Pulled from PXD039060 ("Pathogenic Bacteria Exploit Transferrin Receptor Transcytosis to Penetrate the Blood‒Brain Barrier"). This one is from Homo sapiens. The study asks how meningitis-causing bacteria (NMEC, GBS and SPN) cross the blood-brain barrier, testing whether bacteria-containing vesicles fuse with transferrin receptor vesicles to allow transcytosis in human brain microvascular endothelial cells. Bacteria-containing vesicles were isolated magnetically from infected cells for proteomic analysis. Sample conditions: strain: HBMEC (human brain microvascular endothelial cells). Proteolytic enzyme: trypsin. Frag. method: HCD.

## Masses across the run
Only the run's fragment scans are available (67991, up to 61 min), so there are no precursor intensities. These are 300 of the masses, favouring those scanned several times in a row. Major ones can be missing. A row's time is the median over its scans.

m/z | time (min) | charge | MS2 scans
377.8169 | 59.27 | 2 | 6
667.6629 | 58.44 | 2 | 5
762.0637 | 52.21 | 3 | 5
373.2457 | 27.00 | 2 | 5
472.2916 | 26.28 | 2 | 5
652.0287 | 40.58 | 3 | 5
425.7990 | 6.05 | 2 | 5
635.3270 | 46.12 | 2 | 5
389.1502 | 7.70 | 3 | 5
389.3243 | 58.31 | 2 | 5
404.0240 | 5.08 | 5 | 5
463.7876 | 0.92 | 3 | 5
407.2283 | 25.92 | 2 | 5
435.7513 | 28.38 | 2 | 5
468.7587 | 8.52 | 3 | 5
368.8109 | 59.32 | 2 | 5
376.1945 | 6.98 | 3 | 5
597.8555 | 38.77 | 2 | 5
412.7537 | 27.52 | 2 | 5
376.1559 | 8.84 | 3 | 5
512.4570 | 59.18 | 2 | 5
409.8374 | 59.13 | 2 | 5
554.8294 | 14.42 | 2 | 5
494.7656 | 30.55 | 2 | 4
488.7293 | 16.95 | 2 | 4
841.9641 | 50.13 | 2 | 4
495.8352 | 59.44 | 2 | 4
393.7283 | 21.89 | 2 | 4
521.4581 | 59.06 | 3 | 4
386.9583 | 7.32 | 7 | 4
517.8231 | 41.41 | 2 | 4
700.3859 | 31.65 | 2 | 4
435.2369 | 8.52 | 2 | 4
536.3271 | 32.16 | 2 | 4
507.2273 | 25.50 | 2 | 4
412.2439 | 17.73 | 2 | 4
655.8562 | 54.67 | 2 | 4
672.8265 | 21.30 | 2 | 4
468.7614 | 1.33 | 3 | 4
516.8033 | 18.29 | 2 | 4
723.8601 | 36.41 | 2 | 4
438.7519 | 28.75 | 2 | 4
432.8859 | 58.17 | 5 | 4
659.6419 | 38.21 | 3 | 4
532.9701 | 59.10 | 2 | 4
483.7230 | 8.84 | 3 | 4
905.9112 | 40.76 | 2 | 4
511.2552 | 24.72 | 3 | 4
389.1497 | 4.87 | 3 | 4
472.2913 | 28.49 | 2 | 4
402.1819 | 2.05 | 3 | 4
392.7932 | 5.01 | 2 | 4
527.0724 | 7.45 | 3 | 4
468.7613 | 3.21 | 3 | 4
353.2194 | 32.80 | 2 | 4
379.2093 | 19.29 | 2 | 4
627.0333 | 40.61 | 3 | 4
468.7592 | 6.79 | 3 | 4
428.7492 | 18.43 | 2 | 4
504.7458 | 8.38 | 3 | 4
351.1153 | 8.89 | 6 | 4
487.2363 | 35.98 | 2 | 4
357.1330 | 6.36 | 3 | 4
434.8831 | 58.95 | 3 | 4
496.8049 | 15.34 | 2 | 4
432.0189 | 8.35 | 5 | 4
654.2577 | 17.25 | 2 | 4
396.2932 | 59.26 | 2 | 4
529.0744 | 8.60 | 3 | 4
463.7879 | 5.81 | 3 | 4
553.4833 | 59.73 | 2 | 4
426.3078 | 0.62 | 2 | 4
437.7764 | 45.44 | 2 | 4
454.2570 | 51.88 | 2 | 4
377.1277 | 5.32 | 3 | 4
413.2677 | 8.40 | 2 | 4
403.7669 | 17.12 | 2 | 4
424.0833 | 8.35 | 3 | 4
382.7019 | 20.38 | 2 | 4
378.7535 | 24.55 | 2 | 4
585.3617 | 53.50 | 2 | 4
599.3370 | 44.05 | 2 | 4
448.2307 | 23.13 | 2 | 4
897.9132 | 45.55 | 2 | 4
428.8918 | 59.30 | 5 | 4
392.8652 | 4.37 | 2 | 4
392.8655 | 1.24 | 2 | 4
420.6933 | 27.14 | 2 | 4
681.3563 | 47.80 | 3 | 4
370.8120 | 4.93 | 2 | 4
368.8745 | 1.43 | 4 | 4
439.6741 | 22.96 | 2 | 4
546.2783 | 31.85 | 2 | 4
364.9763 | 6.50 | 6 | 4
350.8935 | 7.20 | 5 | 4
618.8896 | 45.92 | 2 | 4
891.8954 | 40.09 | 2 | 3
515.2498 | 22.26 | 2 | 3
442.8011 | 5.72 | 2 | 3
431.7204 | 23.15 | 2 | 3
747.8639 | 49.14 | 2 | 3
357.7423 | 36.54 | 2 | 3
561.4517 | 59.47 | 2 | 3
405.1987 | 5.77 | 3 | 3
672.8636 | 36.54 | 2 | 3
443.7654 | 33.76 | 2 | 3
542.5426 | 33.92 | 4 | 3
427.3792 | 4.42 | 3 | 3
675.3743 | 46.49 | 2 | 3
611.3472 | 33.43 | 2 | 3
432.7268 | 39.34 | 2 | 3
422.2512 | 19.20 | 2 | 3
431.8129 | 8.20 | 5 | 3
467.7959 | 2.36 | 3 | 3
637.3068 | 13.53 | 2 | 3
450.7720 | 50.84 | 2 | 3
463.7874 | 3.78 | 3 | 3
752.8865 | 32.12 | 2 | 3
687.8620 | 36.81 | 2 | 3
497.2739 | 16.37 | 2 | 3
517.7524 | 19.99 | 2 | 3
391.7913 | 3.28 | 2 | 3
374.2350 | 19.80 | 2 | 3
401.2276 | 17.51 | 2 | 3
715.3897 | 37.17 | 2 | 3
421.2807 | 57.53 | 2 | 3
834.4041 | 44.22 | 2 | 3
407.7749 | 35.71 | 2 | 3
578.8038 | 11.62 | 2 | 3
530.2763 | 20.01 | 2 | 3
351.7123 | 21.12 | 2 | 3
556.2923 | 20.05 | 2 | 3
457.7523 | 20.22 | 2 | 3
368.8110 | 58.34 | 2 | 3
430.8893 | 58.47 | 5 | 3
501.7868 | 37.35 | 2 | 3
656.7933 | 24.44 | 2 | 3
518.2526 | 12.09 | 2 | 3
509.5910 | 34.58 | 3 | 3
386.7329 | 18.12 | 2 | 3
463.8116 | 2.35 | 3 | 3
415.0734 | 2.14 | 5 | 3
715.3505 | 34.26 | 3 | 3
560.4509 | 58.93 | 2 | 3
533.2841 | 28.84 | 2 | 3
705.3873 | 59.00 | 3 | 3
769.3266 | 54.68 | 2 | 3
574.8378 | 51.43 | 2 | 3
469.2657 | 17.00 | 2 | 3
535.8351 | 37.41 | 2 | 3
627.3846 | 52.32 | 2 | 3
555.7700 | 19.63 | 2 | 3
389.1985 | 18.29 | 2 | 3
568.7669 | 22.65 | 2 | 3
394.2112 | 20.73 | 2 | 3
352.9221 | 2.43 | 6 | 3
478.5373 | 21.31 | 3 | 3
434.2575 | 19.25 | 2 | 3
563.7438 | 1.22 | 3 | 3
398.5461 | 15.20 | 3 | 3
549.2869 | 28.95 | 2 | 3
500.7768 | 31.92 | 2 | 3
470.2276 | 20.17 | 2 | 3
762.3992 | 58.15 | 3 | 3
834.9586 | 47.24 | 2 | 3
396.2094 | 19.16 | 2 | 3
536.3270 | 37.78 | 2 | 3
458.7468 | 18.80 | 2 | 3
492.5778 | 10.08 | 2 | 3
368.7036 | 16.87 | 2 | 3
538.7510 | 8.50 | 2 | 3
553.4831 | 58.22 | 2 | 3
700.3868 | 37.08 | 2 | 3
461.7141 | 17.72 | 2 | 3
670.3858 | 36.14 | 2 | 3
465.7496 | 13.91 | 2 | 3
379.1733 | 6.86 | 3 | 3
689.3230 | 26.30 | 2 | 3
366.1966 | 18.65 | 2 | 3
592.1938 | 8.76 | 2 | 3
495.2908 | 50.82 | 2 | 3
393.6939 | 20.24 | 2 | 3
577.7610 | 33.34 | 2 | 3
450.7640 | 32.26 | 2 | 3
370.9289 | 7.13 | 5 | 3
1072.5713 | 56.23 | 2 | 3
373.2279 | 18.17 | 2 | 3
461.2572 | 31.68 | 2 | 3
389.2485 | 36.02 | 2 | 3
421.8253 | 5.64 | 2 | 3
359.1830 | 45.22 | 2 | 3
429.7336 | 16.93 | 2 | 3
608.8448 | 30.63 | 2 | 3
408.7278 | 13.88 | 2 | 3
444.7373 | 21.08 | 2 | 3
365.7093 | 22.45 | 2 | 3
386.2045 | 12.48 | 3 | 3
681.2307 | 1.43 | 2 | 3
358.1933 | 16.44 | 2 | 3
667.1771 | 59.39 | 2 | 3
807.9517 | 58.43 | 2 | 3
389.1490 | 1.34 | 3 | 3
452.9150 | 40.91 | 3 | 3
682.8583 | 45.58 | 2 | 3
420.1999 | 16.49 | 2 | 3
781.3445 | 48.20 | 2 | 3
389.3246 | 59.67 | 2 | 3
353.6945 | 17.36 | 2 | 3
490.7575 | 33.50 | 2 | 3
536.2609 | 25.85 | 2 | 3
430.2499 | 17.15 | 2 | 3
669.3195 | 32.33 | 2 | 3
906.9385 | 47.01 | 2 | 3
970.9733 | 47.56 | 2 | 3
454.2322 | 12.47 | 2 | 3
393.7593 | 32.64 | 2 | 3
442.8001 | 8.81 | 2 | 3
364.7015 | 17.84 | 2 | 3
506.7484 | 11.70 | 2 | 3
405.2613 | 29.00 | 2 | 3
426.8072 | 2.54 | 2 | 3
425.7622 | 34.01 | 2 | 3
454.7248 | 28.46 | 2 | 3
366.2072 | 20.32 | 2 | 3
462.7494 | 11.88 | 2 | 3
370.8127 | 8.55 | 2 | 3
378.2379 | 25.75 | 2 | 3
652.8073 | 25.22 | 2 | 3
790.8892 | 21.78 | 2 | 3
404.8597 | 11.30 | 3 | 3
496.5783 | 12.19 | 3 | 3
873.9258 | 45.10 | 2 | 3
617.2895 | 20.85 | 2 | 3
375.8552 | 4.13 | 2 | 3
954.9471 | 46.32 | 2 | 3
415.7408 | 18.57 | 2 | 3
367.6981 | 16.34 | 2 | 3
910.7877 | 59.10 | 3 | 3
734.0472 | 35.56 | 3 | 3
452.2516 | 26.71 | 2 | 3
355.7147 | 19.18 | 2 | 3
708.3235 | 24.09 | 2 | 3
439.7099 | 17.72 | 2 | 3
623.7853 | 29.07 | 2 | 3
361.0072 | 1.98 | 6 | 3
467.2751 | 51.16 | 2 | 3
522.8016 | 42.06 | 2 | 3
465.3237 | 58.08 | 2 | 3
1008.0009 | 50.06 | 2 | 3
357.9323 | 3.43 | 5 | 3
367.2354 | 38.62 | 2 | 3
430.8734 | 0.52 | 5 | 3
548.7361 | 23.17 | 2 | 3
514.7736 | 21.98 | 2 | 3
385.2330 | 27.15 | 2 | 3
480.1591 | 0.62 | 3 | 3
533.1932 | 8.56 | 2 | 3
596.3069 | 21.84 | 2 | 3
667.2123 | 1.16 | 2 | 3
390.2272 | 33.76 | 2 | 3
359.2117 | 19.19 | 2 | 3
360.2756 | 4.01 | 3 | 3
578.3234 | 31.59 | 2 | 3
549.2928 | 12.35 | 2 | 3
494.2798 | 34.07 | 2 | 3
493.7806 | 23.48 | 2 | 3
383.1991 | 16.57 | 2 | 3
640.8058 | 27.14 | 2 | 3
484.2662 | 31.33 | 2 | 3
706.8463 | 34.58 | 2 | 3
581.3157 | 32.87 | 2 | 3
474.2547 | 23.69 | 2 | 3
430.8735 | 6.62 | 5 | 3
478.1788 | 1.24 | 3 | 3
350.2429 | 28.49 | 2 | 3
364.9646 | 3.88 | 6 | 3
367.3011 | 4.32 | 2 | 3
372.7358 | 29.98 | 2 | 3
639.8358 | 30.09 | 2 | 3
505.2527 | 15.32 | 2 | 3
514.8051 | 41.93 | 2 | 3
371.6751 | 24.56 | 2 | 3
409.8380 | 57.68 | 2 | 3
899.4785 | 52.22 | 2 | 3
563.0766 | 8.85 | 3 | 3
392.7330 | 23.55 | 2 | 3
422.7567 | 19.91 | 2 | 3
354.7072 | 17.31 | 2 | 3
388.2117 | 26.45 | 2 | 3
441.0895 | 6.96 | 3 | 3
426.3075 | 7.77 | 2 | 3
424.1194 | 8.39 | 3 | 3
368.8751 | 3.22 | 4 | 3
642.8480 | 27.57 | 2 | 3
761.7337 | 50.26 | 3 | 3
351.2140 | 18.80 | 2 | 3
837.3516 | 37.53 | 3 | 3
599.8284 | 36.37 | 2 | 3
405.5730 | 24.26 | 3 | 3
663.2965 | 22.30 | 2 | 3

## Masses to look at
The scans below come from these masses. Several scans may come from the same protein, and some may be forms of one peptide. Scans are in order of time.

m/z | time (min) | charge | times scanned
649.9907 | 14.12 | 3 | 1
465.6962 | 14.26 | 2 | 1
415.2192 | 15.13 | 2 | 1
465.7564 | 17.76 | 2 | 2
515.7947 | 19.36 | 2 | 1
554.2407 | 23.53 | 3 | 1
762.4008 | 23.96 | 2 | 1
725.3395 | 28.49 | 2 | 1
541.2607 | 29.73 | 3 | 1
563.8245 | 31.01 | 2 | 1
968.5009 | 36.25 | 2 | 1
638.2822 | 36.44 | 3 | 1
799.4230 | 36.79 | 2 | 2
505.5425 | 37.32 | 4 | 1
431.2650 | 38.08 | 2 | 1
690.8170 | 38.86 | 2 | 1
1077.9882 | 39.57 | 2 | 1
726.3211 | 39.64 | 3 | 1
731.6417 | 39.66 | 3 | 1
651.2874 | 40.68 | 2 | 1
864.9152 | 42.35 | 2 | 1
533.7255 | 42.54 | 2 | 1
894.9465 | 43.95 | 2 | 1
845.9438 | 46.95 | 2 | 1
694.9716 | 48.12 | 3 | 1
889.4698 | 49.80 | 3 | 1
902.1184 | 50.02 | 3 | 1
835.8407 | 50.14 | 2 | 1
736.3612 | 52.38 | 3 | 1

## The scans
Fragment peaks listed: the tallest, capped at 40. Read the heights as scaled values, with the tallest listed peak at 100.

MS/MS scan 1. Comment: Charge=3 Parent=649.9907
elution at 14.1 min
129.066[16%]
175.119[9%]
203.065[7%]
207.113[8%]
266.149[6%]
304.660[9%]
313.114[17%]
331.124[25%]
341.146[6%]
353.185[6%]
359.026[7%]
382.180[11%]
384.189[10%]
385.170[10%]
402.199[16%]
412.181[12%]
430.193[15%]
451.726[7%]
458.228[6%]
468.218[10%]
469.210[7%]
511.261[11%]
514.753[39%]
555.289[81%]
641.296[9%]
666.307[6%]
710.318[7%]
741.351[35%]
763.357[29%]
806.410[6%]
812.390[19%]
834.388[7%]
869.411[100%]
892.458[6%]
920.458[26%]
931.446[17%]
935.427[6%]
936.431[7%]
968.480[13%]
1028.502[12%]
Peptide: not identified

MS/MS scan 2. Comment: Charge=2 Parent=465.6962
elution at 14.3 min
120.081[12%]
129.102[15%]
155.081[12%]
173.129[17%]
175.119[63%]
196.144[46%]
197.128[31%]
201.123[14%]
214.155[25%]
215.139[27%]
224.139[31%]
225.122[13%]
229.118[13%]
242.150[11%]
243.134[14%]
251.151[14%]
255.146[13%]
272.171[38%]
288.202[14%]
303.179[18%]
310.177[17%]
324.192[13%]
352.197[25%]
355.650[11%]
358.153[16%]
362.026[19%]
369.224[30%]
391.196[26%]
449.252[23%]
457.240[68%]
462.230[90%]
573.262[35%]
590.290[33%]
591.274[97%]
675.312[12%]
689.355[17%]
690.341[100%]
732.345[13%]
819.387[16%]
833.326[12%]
Peptide: PSQMEHAM
Match confidence: 55%
Next best: anything else (prob. 45%)
From: Protein S100-A10 (S100A10, P60903), if the peptide is right
Assigned peaks:
mz,ion
358.153,y3
833.326,y7
355.650,b6 2+

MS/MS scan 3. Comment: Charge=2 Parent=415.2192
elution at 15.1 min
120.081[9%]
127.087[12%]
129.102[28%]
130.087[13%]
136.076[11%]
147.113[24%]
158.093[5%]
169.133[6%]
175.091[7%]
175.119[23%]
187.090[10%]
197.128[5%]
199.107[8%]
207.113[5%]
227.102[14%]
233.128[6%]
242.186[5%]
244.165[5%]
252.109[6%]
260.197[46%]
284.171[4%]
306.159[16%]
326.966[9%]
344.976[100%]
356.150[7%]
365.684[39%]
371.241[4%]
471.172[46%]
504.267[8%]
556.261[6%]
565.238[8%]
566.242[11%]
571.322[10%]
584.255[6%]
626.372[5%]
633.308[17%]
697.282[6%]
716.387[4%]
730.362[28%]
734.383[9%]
Peptide: VPEEDLK
Match confidence: 99%
Next best: nothing close
From: T-complex protein 1 subunit eta (CCT7, Q99832)
Assigned peaks:
mz,ion
147.113,y1
260.197,y2
504.267,y4
633.308,y5
730.362,y6
365.684,y6 2+
197.128,b2
129.102,y1-H2O
130.087,y1-NH3
242.186,y2-H2O
169.133,a2
471.172,int. PEED
584.255,int. PEEDL

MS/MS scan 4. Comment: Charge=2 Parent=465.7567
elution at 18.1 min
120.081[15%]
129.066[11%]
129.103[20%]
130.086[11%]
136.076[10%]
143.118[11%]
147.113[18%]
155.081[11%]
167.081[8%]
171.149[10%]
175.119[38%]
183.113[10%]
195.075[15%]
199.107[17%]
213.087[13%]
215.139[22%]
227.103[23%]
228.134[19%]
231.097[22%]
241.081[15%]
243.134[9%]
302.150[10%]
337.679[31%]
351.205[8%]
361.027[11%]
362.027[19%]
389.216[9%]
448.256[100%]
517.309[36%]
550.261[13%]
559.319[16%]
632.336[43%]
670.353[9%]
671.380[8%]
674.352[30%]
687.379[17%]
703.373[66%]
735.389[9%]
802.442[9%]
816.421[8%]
Peptide: VQADRVDK
Match confidence: 95%
Next best: nothing close
From: Src substrate cortactin (CTTN, Q14247)
Assigned peaks:
mz,ion
147.113,y1
517.309,y4
632.336,y5
703.373,y6
228.134,b2
129.103,y1-H2O
130.086,y1-NH3

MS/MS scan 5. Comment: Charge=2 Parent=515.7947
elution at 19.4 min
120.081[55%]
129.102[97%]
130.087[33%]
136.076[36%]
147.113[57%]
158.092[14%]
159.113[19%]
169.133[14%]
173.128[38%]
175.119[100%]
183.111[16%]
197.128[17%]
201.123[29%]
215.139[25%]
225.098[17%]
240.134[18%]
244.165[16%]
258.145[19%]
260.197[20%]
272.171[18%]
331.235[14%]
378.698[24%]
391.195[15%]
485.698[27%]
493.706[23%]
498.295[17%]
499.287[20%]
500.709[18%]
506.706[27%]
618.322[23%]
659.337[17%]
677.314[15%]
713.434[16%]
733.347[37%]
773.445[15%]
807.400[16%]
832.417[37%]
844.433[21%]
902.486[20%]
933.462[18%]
Peptide: KEELAEALK
Match confidence: 99%
Next best: nothing close
From: DNA replication licensing factor MCM4 (MCM4, P33991)
Assigned peaks:
mz,ion
147.113,y1
260.197,y2
331.235,y3
773.445,y7
902.486,y8
258.145,b2
129.102,y1-H2O
130.087,y1-NH3
240.134,b2-H2O

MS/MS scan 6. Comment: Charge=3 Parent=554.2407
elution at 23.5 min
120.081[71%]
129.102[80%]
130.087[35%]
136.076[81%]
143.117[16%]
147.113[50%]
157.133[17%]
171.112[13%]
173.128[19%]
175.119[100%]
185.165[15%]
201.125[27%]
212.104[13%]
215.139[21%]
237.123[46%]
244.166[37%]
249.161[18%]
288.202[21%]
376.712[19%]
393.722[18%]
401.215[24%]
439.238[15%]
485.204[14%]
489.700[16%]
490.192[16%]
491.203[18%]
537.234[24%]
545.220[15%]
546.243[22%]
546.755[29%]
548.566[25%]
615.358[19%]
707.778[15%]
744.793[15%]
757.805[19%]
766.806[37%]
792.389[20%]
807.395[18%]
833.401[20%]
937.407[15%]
Peptide: none found

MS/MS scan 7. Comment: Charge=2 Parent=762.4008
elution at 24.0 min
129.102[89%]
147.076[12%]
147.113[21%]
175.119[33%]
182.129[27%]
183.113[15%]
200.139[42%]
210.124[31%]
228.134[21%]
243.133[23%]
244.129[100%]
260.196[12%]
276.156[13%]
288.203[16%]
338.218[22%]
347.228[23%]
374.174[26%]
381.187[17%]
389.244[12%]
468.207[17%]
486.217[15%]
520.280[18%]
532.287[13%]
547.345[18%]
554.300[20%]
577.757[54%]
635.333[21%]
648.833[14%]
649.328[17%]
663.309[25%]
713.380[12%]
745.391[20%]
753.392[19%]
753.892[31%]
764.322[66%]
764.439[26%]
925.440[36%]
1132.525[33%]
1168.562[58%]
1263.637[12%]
Peptide: QVKPYVEEGLHPQ
Match confidence: 80%
Next best: anything else (prob. 20%)
From: T-complex protein 1 subunit eta (CCT7, Q99832), if the peptide is right
Assigned peaks:
mz,ion
147.076,y1
244.129,y2
381.187,y3
1168.562,y10
648.833,y11 2+
228.134,b2
663.309,y6-NH3
210.124,b2-H2O
338.218,b3-H2O
1263.637,b11-NH3
200.139,a2
753.392,parent-H2O 2+
753.892,parent-H2O 2+ 13C

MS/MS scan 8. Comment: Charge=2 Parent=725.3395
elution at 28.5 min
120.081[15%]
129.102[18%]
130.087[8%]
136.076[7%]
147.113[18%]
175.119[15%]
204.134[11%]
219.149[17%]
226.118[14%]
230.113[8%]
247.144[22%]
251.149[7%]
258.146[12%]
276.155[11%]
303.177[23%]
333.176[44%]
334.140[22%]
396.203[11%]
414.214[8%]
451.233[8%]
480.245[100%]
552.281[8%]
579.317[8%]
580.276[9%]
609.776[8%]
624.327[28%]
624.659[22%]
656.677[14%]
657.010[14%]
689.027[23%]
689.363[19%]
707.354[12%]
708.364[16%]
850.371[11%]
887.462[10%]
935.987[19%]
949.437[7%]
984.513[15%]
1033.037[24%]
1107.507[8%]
Peptide: VDQSAVGFEYQGK with a sodium ion in place of a proton (+21.982 Da) (unlocalised)
Match confidence: 40%
Next best: anything else (prob. 60%)
From: Src substrate cortactin (CTTN, Q14247), if the peptide is right
Assigned peaks:
mz,ion
147.113,y1
204.134,y2
850.371,y7
949.437,y8
1107.507,y10
129.102,y1-H2O
130.087,y1-NH3
609.776,y11-NH3 2+
120.081,immonium F
136.076,immonium Y

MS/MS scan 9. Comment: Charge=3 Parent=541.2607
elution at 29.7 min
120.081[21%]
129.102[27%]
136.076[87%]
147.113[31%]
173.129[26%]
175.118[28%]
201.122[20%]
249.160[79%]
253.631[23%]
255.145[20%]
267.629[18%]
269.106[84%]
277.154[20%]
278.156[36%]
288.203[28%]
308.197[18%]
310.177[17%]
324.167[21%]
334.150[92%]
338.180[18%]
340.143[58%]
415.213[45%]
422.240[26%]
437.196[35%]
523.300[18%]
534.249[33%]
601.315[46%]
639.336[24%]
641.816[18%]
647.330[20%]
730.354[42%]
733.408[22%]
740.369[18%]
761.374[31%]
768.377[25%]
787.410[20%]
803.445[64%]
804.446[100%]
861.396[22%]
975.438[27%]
Peptide: MHAPPINMESVHMK
Match confidence: 99%
Next best: nothing close
From: Coatomer subunit delta (ARCN1, P48444)
Assigned peaks:
mz,ion
147.113,y1
278.156,y2
415.213,y3
601.315,y5
730.354,y6
861.396,y7
975.438,y8
641.816,y11 2+
269.106,b2
340.143,b3
437.196,b4
534.249,b5
267.629,b5 2+
647.330,b6
324.167,b6 2+
761.374,b7
129.102,y1-H2O
308.197,int. PPI
422.240,int. PPIN

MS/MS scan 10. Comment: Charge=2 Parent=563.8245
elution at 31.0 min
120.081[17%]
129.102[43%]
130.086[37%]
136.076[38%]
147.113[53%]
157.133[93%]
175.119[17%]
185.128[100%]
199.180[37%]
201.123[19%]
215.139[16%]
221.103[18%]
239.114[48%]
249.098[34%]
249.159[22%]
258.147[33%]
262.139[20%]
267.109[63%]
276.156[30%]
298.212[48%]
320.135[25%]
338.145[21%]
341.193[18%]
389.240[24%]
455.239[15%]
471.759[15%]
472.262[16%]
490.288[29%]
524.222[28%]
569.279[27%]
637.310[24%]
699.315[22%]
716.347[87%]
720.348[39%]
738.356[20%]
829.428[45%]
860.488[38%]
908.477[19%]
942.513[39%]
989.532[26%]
Peptide: AILIFNNHGK
Match confidence: 99%
Next best: nothing close
From: AP-3 complex subunit sigma-1 (AP3S1, Q92572)
Assigned peaks:
mz,ion
147.113,y1
341.193,y3
455.239,y4
569.279,y5
716.347,y6
829.428,y7
942.513,y8
471.759,y8 2+
185.128,b2
298.212,b3
129.102,y1-H2O
130.086,y1-NH3
699.315,y6-NH3
157.133,a2
120.081,immonium F
472.262,y8 2+ 13C

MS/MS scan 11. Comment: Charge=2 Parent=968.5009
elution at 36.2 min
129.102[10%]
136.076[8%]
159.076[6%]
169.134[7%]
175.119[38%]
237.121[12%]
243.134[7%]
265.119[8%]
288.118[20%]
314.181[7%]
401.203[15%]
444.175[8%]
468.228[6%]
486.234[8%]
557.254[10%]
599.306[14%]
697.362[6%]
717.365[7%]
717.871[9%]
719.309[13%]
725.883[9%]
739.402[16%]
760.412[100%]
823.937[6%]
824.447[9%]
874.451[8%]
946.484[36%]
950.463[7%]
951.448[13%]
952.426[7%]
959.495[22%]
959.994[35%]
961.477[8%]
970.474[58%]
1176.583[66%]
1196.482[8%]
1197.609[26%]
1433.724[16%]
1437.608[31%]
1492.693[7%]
Peptide: MGTPVPRPPQDMGQIGVR
Match confidence: 90%
Next best: nothing close
From: Splicing factor 3B subunit 2 (SF3B2, Q13435)
Assigned peaks:
mz,ion
175.119,y1
760.412,y7
1197.609,y11
599.306,y11 2+
725.883,y13 2+
823.937,y15 2+
874.451,y16 2+
486.234,b5
739.402,b7
1176.583,b11
1492.693,b14
314.181,y3-NH3
1433.724,y13-NH3
717.365,y13-NH3 2+
468.228,b5-H2O
959.495,parent-H2O 2+
959.994,parent-NH3 2+
159.076,int. GT
717.871,y13-NH3 2+ 13C

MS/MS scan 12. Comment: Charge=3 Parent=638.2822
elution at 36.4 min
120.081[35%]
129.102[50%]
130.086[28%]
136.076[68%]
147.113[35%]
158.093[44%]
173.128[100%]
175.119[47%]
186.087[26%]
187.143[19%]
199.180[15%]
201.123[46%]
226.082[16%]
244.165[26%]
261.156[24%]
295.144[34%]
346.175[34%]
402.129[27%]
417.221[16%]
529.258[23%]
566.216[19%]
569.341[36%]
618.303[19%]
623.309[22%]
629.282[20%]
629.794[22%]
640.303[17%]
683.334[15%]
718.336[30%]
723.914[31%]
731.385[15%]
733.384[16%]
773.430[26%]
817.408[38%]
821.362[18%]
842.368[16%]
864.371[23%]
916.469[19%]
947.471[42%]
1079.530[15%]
Peptide: NASTFEDVTQVSSAYQK with a calcium ion in place of two protons (+37.947 Da) (unlocalised)
Match confidence: 40%
Next best: anything else (prob. 60%)
From: Src substrate cortactin (CTTN, Q14247), if the peptide is right
Assigned peaks:
mz,ion
147.113,y1
683.334,y6
864.371,y15 2+
186.087,b2
129.102,y1-H2O
130.086,y1-NH3
158.093,a2
120.081,immonium F
136.076,immonium Y

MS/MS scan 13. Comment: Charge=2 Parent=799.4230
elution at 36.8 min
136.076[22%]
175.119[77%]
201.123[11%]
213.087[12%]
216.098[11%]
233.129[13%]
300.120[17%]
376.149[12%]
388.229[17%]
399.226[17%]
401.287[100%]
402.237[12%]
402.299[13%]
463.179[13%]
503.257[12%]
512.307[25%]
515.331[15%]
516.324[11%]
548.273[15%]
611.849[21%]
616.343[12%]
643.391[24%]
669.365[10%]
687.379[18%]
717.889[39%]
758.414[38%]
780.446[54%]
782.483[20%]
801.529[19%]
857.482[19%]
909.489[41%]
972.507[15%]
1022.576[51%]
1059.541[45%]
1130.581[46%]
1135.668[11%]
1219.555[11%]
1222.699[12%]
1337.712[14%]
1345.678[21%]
Peptide: YPDSILEHQIQVR
Match confidence: 99%
Next best: nothing close
From: DNA replication licensing factor MCM4 (MCM4, P33991)
Assigned peaks:
mz,ion
175.119,y1
515.331,y4
643.391,y5
780.446,y6
909.489,y7
1022.576,y8
1135.668,y9
1222.699,y10
611.849,y10 2+
1337.712,y11
669.365,y11 2+
717.889,y12 2+
376.149,b3
463.179,b4
233.129,a2
201.123,int. SI
213.087,int. PD
300.120,int. PDS
136.076,immonium Y

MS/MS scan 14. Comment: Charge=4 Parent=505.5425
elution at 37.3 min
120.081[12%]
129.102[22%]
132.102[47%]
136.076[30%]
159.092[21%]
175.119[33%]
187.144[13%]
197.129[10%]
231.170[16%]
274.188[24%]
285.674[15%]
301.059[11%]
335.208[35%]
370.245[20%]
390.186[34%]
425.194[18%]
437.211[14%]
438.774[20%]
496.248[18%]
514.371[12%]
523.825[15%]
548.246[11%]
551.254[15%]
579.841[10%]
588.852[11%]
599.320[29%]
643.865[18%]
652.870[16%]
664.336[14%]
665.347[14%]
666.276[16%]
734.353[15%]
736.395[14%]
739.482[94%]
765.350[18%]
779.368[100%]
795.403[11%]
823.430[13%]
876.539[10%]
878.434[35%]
Peptide: QVKPYVEEGLHPQIIIR
Match confidence: 90%
Next best: nothing close
From: T-complex protein 1 subunit eta (CCT7, Q99832)
Assigned peaks:
mz,ion
175.119,y1
514.371,y4
739.482,y6
370.245,y6 2+
876.539,y7
438.774,y7 2+
523.825,y9 2+
652.870,y11 2+
579.841,y10-NH3 2+
643.865,y11-H2O 2+
599.320,b5-NH3
437.211,int. EGLH
136.076,immonium Y

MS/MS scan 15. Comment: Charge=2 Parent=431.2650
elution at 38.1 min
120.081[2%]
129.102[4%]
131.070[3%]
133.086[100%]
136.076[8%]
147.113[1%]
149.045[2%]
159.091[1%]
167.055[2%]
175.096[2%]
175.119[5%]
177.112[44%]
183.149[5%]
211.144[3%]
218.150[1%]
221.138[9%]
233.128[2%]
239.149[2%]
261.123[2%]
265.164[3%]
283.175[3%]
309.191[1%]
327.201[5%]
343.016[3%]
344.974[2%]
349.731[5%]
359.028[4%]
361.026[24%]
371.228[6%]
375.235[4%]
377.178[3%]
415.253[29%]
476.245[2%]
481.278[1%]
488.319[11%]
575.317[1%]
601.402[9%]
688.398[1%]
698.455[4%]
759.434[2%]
Peptide: YPLLISR
Match confidence: 99%
Next best: nothing close
From: Rho guanine nucleotide exchange factor 2 (ARHGEF2, Q92974)
Assigned peaks:
mz,ion
175.119,y1
375.235,y3
488.319,y4
601.402,y5
698.455,y6
349.731,y6 2+
261.123,b2
233.128,a2
136.076,immonium Y

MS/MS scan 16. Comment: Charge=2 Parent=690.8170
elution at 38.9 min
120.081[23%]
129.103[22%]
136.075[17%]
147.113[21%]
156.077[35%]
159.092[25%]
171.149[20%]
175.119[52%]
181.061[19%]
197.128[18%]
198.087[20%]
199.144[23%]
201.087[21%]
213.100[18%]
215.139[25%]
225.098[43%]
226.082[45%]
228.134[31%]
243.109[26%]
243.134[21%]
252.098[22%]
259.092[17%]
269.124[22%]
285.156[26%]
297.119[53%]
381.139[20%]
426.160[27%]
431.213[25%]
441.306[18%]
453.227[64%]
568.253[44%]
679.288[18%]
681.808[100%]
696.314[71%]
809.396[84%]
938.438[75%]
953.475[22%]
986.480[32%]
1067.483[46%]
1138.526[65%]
Peptide: QNAEELQDFMR
Match confidence: 99%
Next best: nothing close
From: RNA polymerase II-associated protein 3 (RPAP3, Q9H6T3)
Assigned peaks:
mz,ion
175.119,y1
453.227,y3
568.253,y4
696.314,y5
809.396,y6
938.438,y7
1067.483,y8
1138.526,y9
243.109,b2
679.288,y5-NH3
225.098,b2-H2O
226.082,b2-NH3
297.119,b3-NH3
426.160,b4-NH3
681.808,parent-H2O 2+
201.087,int. AE
215.139,int. EL-CO
243.134,int. EL
259.092,int. EE
120.081,immonium F

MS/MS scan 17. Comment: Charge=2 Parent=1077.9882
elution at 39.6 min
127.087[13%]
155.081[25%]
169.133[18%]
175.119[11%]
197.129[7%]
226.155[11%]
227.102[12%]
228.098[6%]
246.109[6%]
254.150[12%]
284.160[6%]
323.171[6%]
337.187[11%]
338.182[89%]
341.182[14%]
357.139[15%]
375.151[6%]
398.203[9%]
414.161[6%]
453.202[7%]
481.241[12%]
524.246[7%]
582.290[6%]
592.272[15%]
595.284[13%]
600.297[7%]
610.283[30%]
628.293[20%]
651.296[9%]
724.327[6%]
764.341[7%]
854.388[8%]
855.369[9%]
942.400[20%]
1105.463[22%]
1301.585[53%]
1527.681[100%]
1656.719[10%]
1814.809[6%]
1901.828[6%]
Peptide: GPVSGTEPEPVYSMEAADYR
Match confidence: 99%
Next best: nothing close
From: Src substrate cortactin (CTTN, Q14247)
Assigned peaks:
mz,ion
175.119,y1
338.182,y2
524.246,y4
595.284,y5
724.327,y6
855.369,y7
942.400,y8
1105.463,y9
1301.585,y11
651.296,y11 2+
1527.681,y13
764.341,y13 2+
1656.719,y14
1901.828,y17
155.081,b2
254.150,b3
341.182,b4
398.203,b5
628.293,b7
854.388,b9
323.171,b4-H2O
481.241,b6-H2O
610.283,b7-H2O
127.087,a2
226.155,a3
600.297,a7
169.133,int. PV-CO
197.129,int. PV
227.102,int. EP
228.098,int. SGT-H2O
246.109,int. SGT
284.160,int. PVS
375.151,int. SGTE

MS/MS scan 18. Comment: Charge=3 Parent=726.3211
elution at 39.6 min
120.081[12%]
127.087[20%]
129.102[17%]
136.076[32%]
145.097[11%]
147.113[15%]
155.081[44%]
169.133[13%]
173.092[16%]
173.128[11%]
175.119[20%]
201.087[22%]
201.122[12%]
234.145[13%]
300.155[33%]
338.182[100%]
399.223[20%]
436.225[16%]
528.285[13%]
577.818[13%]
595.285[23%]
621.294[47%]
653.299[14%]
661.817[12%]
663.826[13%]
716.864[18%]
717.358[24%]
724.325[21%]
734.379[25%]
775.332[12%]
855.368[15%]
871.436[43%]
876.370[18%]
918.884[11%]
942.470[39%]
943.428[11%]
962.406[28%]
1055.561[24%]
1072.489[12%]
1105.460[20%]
Against scan 17, the neutral mass is about 21.98 Da heavier. Shared peaks include that scan's b2, y1, y2, y5, y6, y7 and y9. Shifted by that mass, divided by the ion's charge: scan 17's b9 to 876.370, y13 2+ to 775.332.
Peptide: GPVSGTEPEPVYSMEAADYR, carrying a sodium ion in place of a proton (+21.982 Da) at an undetermined site
Match confidence: 90%
Next best: nothing close
From: Src substrate cortactin (CTTN, Q14247)
Assigned peaks:
mz,ion
175.119,y1
338.182,y2
595.285,y5
724.325,y6
855.368,y7
1105.460,y9
775.332,y13 2+
918.884,y16 2+
962.406,y17 2+
155.081,b2
876.370,b9
1072.489,b11
127.087,a2
173.092,int. EA-CO
201.087,int. EA
136.076,immonium Y

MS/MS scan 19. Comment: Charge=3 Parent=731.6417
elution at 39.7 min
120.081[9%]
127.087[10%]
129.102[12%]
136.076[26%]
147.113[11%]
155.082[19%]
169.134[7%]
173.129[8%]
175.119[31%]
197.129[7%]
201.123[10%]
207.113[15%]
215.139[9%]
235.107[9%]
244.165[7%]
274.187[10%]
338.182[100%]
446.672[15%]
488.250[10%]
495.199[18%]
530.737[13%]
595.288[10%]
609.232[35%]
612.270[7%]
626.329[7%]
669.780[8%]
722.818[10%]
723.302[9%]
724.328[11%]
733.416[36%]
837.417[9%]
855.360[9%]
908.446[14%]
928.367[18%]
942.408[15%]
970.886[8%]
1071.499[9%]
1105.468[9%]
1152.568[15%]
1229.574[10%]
Peptide: GPVSGTEPEPVYSMEAADYR with a calcium ion in place of two protons (+37.947 Da); the site is not settled
Match confidence: 40%
Next best: anything else (prob. 60%)
From: Src substrate cortactin (CTTN, Q14247), if the peptide is right
Assigned peaks:
mz,ion
175.119,y1
338.182,y2
595.288,y5
724.328,y6
855.360,y7
942.408,y8
1105.468,y9
155.082,b2
127.087,a2
136.076,immonium Y

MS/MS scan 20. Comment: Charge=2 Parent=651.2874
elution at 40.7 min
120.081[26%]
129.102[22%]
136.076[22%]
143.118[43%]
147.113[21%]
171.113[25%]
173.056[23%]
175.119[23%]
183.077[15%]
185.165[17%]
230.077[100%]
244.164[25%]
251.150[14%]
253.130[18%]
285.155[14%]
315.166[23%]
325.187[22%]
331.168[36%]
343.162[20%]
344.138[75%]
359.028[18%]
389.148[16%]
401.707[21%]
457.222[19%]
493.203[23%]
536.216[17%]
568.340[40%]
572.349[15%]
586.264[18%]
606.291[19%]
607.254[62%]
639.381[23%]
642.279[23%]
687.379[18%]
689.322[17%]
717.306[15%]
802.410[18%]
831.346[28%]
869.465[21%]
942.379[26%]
Peptide: DGGLQNMELHGM
Match confidence: 99%
Next best: nothing close
From: Coatomer subunit delta (ARCN1, P48444)
Assigned peaks:
mz,ion
344.138,y3
457.222,y4
586.264,y5
717.306,y6
831.346,y7
173.056,b2
230.077,b3
343.162,b4
942.379,y8-NH3
315.166,a4
642.279,parent-H2O 2+

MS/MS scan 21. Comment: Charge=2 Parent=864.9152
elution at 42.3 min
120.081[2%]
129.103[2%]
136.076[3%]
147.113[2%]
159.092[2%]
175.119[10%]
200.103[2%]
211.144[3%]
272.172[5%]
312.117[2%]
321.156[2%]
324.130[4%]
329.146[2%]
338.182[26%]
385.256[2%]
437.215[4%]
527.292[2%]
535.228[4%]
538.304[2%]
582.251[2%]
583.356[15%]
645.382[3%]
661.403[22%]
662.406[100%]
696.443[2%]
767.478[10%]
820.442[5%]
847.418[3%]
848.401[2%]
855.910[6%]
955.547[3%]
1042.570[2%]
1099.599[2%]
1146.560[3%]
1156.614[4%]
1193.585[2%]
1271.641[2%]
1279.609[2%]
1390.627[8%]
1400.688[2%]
Peptide: QAEEDGGSGMALPTLPR
Match confidence: 99%
Next best: nothing close
From: Rho guanine nucleotide exchange factor 2 (ARHGEF2, Q92974)
Assigned peaks:
mz,ion
175.119,y1
272.172,y2
385.256,y3
583.356,y5
696.443,y6
767.478,y7
955.547,y9
1042.570,y10
1099.599,y11
1156.614,y12
1271.641,y13
1400.688,y14
200.103,b2
329.146,b3
312.117,b3-NH3
855.910,parent-H2O 2+

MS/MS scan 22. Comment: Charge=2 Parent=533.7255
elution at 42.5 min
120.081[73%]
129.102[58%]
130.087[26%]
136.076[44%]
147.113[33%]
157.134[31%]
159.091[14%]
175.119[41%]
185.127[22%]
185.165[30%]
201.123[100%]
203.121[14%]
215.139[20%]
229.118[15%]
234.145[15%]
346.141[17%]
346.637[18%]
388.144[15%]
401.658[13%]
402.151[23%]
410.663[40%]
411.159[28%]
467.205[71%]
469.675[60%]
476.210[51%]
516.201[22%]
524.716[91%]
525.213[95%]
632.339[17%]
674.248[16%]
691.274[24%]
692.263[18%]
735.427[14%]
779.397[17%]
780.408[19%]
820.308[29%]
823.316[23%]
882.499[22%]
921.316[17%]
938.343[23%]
Peptide: unknown

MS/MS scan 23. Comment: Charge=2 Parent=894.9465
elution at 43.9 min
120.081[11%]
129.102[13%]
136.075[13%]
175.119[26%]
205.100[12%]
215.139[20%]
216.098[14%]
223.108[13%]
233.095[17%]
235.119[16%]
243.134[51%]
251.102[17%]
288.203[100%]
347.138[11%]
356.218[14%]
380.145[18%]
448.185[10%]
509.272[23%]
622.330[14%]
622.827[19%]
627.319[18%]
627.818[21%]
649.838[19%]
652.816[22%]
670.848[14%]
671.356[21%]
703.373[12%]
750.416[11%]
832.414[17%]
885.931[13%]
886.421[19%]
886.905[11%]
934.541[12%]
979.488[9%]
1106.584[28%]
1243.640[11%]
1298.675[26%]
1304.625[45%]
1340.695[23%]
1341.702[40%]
Peptide: LELEPNNFEATNELR
Match confidence: 99%
Next best: nothing close
From: RNA polymerase II-associated protein 3 (RPAP3, Q9H6T3)
Assigned peaks:
mz,ion
175.119,y1
288.203,y2
703.373,y6
832.414,y7
979.488,y8
1304.625,y11
652.816,y11 2+
243.134,b2
356.218,b3
215.139,a2
885.931,parent-H2O 2+
886.421,parent-NH3 2+
216.098,int. TN
120.081,immonium F

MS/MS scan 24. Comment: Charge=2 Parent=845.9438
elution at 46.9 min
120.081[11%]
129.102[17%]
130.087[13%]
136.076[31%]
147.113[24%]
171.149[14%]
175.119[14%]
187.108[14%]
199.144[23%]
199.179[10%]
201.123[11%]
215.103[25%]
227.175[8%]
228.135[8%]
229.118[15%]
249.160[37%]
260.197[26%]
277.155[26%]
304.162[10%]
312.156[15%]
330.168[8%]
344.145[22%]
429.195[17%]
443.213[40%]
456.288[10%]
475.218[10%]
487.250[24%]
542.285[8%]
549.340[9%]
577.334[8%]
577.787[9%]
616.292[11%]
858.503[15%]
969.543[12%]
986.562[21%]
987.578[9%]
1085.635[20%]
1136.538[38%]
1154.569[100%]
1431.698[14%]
Peptide: VVVSGLPPSGSWQDLK with a sodium ion in place of a proton (+21.982 Da); the site is not settled
Match confidence: 40%
Next best: anything else (prob. 60%)
From: Serine/arginine-rich splicing factor 1 (SRSF1, Q07955), if the peptide is right
Assigned peaks:
mz,ion
147.113,y1
260.197,y2
1136.538,y10
199.144,b2
1431.698,b14
129.102,y1-H2O
130.087,y1-NH3
171.149,a2

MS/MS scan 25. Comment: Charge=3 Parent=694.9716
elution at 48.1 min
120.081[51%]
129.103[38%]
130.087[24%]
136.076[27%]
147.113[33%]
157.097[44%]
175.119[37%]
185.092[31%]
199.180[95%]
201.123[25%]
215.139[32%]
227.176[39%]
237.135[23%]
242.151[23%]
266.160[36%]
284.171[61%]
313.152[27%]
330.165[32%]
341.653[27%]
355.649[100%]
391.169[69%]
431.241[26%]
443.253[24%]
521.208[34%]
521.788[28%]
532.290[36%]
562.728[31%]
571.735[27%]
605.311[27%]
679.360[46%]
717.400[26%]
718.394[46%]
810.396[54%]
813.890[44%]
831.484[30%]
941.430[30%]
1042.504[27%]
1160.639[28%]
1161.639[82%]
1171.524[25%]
Peptide: PSQMEHAMETMMFTFHK
Match confidence: 99%
Next best: nothing close
From: Protein S100-A10 (S100A10, P60903)
Assigned peaks:
mz,ion
147.113,y1
284.171,y2
431.241,y3
532.290,y4
679.360,y5
810.396,y6
941.430,y7
1171.524,y9
185.092,b2
313.152,b3
355.649,b6 2+
391.169,b7 2+
521.208,b9 2+
571.735,b10 2+
129.103,y1-H2O
130.087,y1-NH3
266.160,y2-H2O
562.728,b10-H2O 2+
157.097,a2
120.081,immonium F

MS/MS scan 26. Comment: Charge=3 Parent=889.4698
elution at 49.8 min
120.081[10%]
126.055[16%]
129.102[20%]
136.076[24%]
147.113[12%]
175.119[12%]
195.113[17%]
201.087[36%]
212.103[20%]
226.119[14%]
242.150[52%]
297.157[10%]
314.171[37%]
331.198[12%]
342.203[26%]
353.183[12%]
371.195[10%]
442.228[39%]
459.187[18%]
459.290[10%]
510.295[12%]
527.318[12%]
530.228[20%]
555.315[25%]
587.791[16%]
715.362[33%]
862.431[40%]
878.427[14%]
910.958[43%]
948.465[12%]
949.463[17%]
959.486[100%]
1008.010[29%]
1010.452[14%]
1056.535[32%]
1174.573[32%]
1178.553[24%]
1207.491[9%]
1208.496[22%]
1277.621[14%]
Peptide: AELQLPPPPPPGHYGAWAAQELQAK
Match confidence: 90%
Next best: nothing close
From: Splicing factor 3B subunit 2 (SF3B2, Q13435)
Assigned peaks:
mz,ion
147.113,y1
459.290,y4
862.431,y16 2+
910.958,y17 2+
959.486,y18 2+
1008.010,y19 2+
1056.535,y20 2+
201.087,b2
314.171,b3
442.228,b4
555.315,b5
129.102,y1-H2O
527.318,a5
195.113,int. PP
242.150,int. LQ
353.183,int. ELQ-H2O
371.195,int. ELQ
136.076,immonium Y

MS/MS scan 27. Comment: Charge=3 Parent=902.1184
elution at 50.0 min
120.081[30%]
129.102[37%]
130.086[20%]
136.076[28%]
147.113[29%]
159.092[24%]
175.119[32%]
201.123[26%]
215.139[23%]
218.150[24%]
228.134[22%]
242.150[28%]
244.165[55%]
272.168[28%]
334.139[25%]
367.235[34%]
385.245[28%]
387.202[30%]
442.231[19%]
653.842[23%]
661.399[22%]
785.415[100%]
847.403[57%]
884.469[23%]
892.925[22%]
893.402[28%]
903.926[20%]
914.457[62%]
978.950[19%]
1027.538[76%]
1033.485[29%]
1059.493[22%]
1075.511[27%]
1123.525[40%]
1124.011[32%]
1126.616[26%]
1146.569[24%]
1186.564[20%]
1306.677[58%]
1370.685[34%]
Peptide: AELQLPPPPPPGHYGAWAAQELQAK with a potassium ion in place of a proton (+37.956 Da) (unlocalised)
Match confidence: 35%
Next best: anything else (prob. 65%)
From: Splicing factor 3B subunit 2 (SF3B2, Q13435), if the peptide is right
Assigned peaks:
mz,ion
147.113,y1
218.150,y2
1075.511,y20 2+
442.231,b4
1123.525,b21 2+
129.102,y1-H2O
130.086,y1-NH3
201.123,y2-NH3
136.076,immonium Y
159.092,immonium W

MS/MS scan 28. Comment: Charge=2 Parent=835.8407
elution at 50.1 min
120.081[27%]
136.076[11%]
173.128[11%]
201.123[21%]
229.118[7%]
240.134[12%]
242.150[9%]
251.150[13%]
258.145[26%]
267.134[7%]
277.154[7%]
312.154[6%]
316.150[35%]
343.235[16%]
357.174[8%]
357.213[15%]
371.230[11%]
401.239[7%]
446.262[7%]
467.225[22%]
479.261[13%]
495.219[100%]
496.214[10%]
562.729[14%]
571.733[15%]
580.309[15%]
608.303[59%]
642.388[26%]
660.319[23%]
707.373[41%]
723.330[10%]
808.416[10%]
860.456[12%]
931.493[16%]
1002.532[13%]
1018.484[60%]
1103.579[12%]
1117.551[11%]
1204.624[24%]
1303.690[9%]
Peptide: PSQMEHAMETMMFT
Match confidence: 50%
Next best: anything else (prob. 50%)
From: Protein S100-A10 (S100A10, P60903), if the peptide is right
Assigned peaks:
mz,ion
267.134,y2
571.733,b10 2+
562.729,b10-H2O 2+
120.081,immonium F

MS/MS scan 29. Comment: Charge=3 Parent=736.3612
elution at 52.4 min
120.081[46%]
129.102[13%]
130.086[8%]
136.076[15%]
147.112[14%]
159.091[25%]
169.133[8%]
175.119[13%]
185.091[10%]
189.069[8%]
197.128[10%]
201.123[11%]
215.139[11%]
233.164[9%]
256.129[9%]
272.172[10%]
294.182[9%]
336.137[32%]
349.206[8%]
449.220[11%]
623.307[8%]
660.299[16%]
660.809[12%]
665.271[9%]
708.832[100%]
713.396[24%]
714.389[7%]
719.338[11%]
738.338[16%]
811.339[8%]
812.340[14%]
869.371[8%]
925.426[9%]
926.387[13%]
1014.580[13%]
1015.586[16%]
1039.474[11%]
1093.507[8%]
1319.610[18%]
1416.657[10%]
Peptide: GMFLISAAPPEMYEVHTASR
Match confidence: 90%
Next best: nothing close
From: Rho guanine nucleotide exchange factor 2 (ARHGEF2, Q92974)
Assigned peaks:
mz,ion
175.119,y1
1093.507,y9
1319.610,y11
660.299,y11 2+
1416.657,y12
708.832,y12 2+
189.069,b2
336.137,b3
449.220,b4
201.123,int. IS
120.081,immonium F
136.076,immonium Y

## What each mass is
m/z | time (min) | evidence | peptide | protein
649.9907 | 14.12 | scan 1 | unknown | -
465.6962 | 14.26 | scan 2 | PSQMEHAM (uncertain) | S100A10, if the peptide is right
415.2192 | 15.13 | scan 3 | VPEEDLK | CCT7
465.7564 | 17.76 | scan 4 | VQADRVDK | CTTN
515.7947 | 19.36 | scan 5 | KEELAEALK | MCM4
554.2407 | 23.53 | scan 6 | unknown | -
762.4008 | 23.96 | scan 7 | QVKPYVEEGLHPQ (uncertain) | CCT7, if the peptide is right
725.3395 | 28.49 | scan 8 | VDQSAVGFEYQGK and a sodium ion in place of a proton (+21.982 Da), position not fixed by the fragments (only a guess) | CTTN, if the peptide is right
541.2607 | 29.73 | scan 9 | MHAPPINMESVHMK | ARCN1
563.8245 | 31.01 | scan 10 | AILIFNNHGK | AP3S1
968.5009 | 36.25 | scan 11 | MGTPVPRPPQDMGQIGVR | SF3B2
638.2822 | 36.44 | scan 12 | NASTFEDVTQVSSAYQK, carrying a calcium ion in place of two protons (+37.947 Da) at an undetermined site (only a guess) | CTTN, if the peptide is right
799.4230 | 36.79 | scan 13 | YPDSILEHQIQVR | MCM4
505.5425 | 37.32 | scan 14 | QVKPYVEEGLHPQIIIR | CCT7
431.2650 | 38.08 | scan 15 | YPLLISR | ARHGEF2
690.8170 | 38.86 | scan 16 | QNAEELQDFMR | RPAP3
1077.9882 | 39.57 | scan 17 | GPVSGTEPEPVYSMEAADYR | CTTN
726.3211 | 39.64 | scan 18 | GPVSGTEPEPVYSMEAADYR plus a sodium ion in place of a proton (+21.982 Da), site not determined | CTTN
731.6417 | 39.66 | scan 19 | GPVSGTEPEPVYSMEAADYR with a calcium ion in place of two protons (+37.947 Da) (unlocalised) (only a guess) | CTTN, if the peptide is right
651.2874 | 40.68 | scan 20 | DGGLQNMELHGM | ARCN1
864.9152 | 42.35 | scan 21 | QAEEDGGSGMALPTLPR | ARHGEF2
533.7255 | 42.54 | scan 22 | unknown | -
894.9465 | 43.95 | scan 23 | LELEPNNFEATNELR | RPAP3
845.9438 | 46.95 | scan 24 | VVVSGLPPSGSWQDLK with a sodium ion in place of a proton (+21.982 Da) (unlocalised) (only a guess) | SRSF1, if the peptide is right
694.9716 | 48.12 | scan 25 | PSQMEHAMETMMFTFHK | S100A10
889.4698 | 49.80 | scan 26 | AELQLPPPPPPGHYGAWAAQELQAK | SF3B2
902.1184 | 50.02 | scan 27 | AELQLPPPPPPGHYGAWAAQELQAK, carrying a potassium ion in place of a proton (+37.956 Da) at an undetermined site (only a guess) | SF3B2, if the peptide is right
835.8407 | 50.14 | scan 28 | PSQMEHAMETMMFT (only a guess) | S100A10, if the peptide is right
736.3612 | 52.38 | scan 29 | GMFLISAAPPEMYEVHTASR | ARHGEF2

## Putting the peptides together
- Scans 3 and 14: 2 peptides of T-complex protein 1 subunit eta (CCT7, Q99832). These scans cover residues 107-123 and 314-320 of its 543 residues. Scan 7 may belong here too.
- Scans 4, 17 and 18: 2 peptides of Src substrate cortactin (CTTN, Q14247). These scans cover residues 164-171 and 435-454 of its 550 residues. Scans 8, 12 and 19 may belong here too.
- Scans 5 and 13: 2 peptides of DNA replication licensing factor MCM4 (MCM4, P33991). These scans cover residues 249-261 and 798-806 of its 863 residues.
- Scans 9 and 20: 2 peptides of Coatomer subunit delta (ARCN1, P48444). These scans cover residues 264-277 and 289-300 of its 511 residues.
- Scans 11 and 26: 2 peptides of Splicing factor 3B subunit 2 (SF3B2, Q13435). These scans cover residues 11-35 and 199-216 of its 895 residues. Scan 27 may belong here too.
- Scans 15, 21 and 29: 3 peptides of Rho guanine nucleotide exchange factor 2 (ARHGEF2, Q92974). These scans cover residues 394-400, 537-556 and 622-638 of its 986 residues.
- Scans 16 and 23: 2 peptides of RNA polymerase II-associated protein 3 (RPAP3, Q9H6T3). These scans cover residues 16-26 and 228-242 of its 665 residues.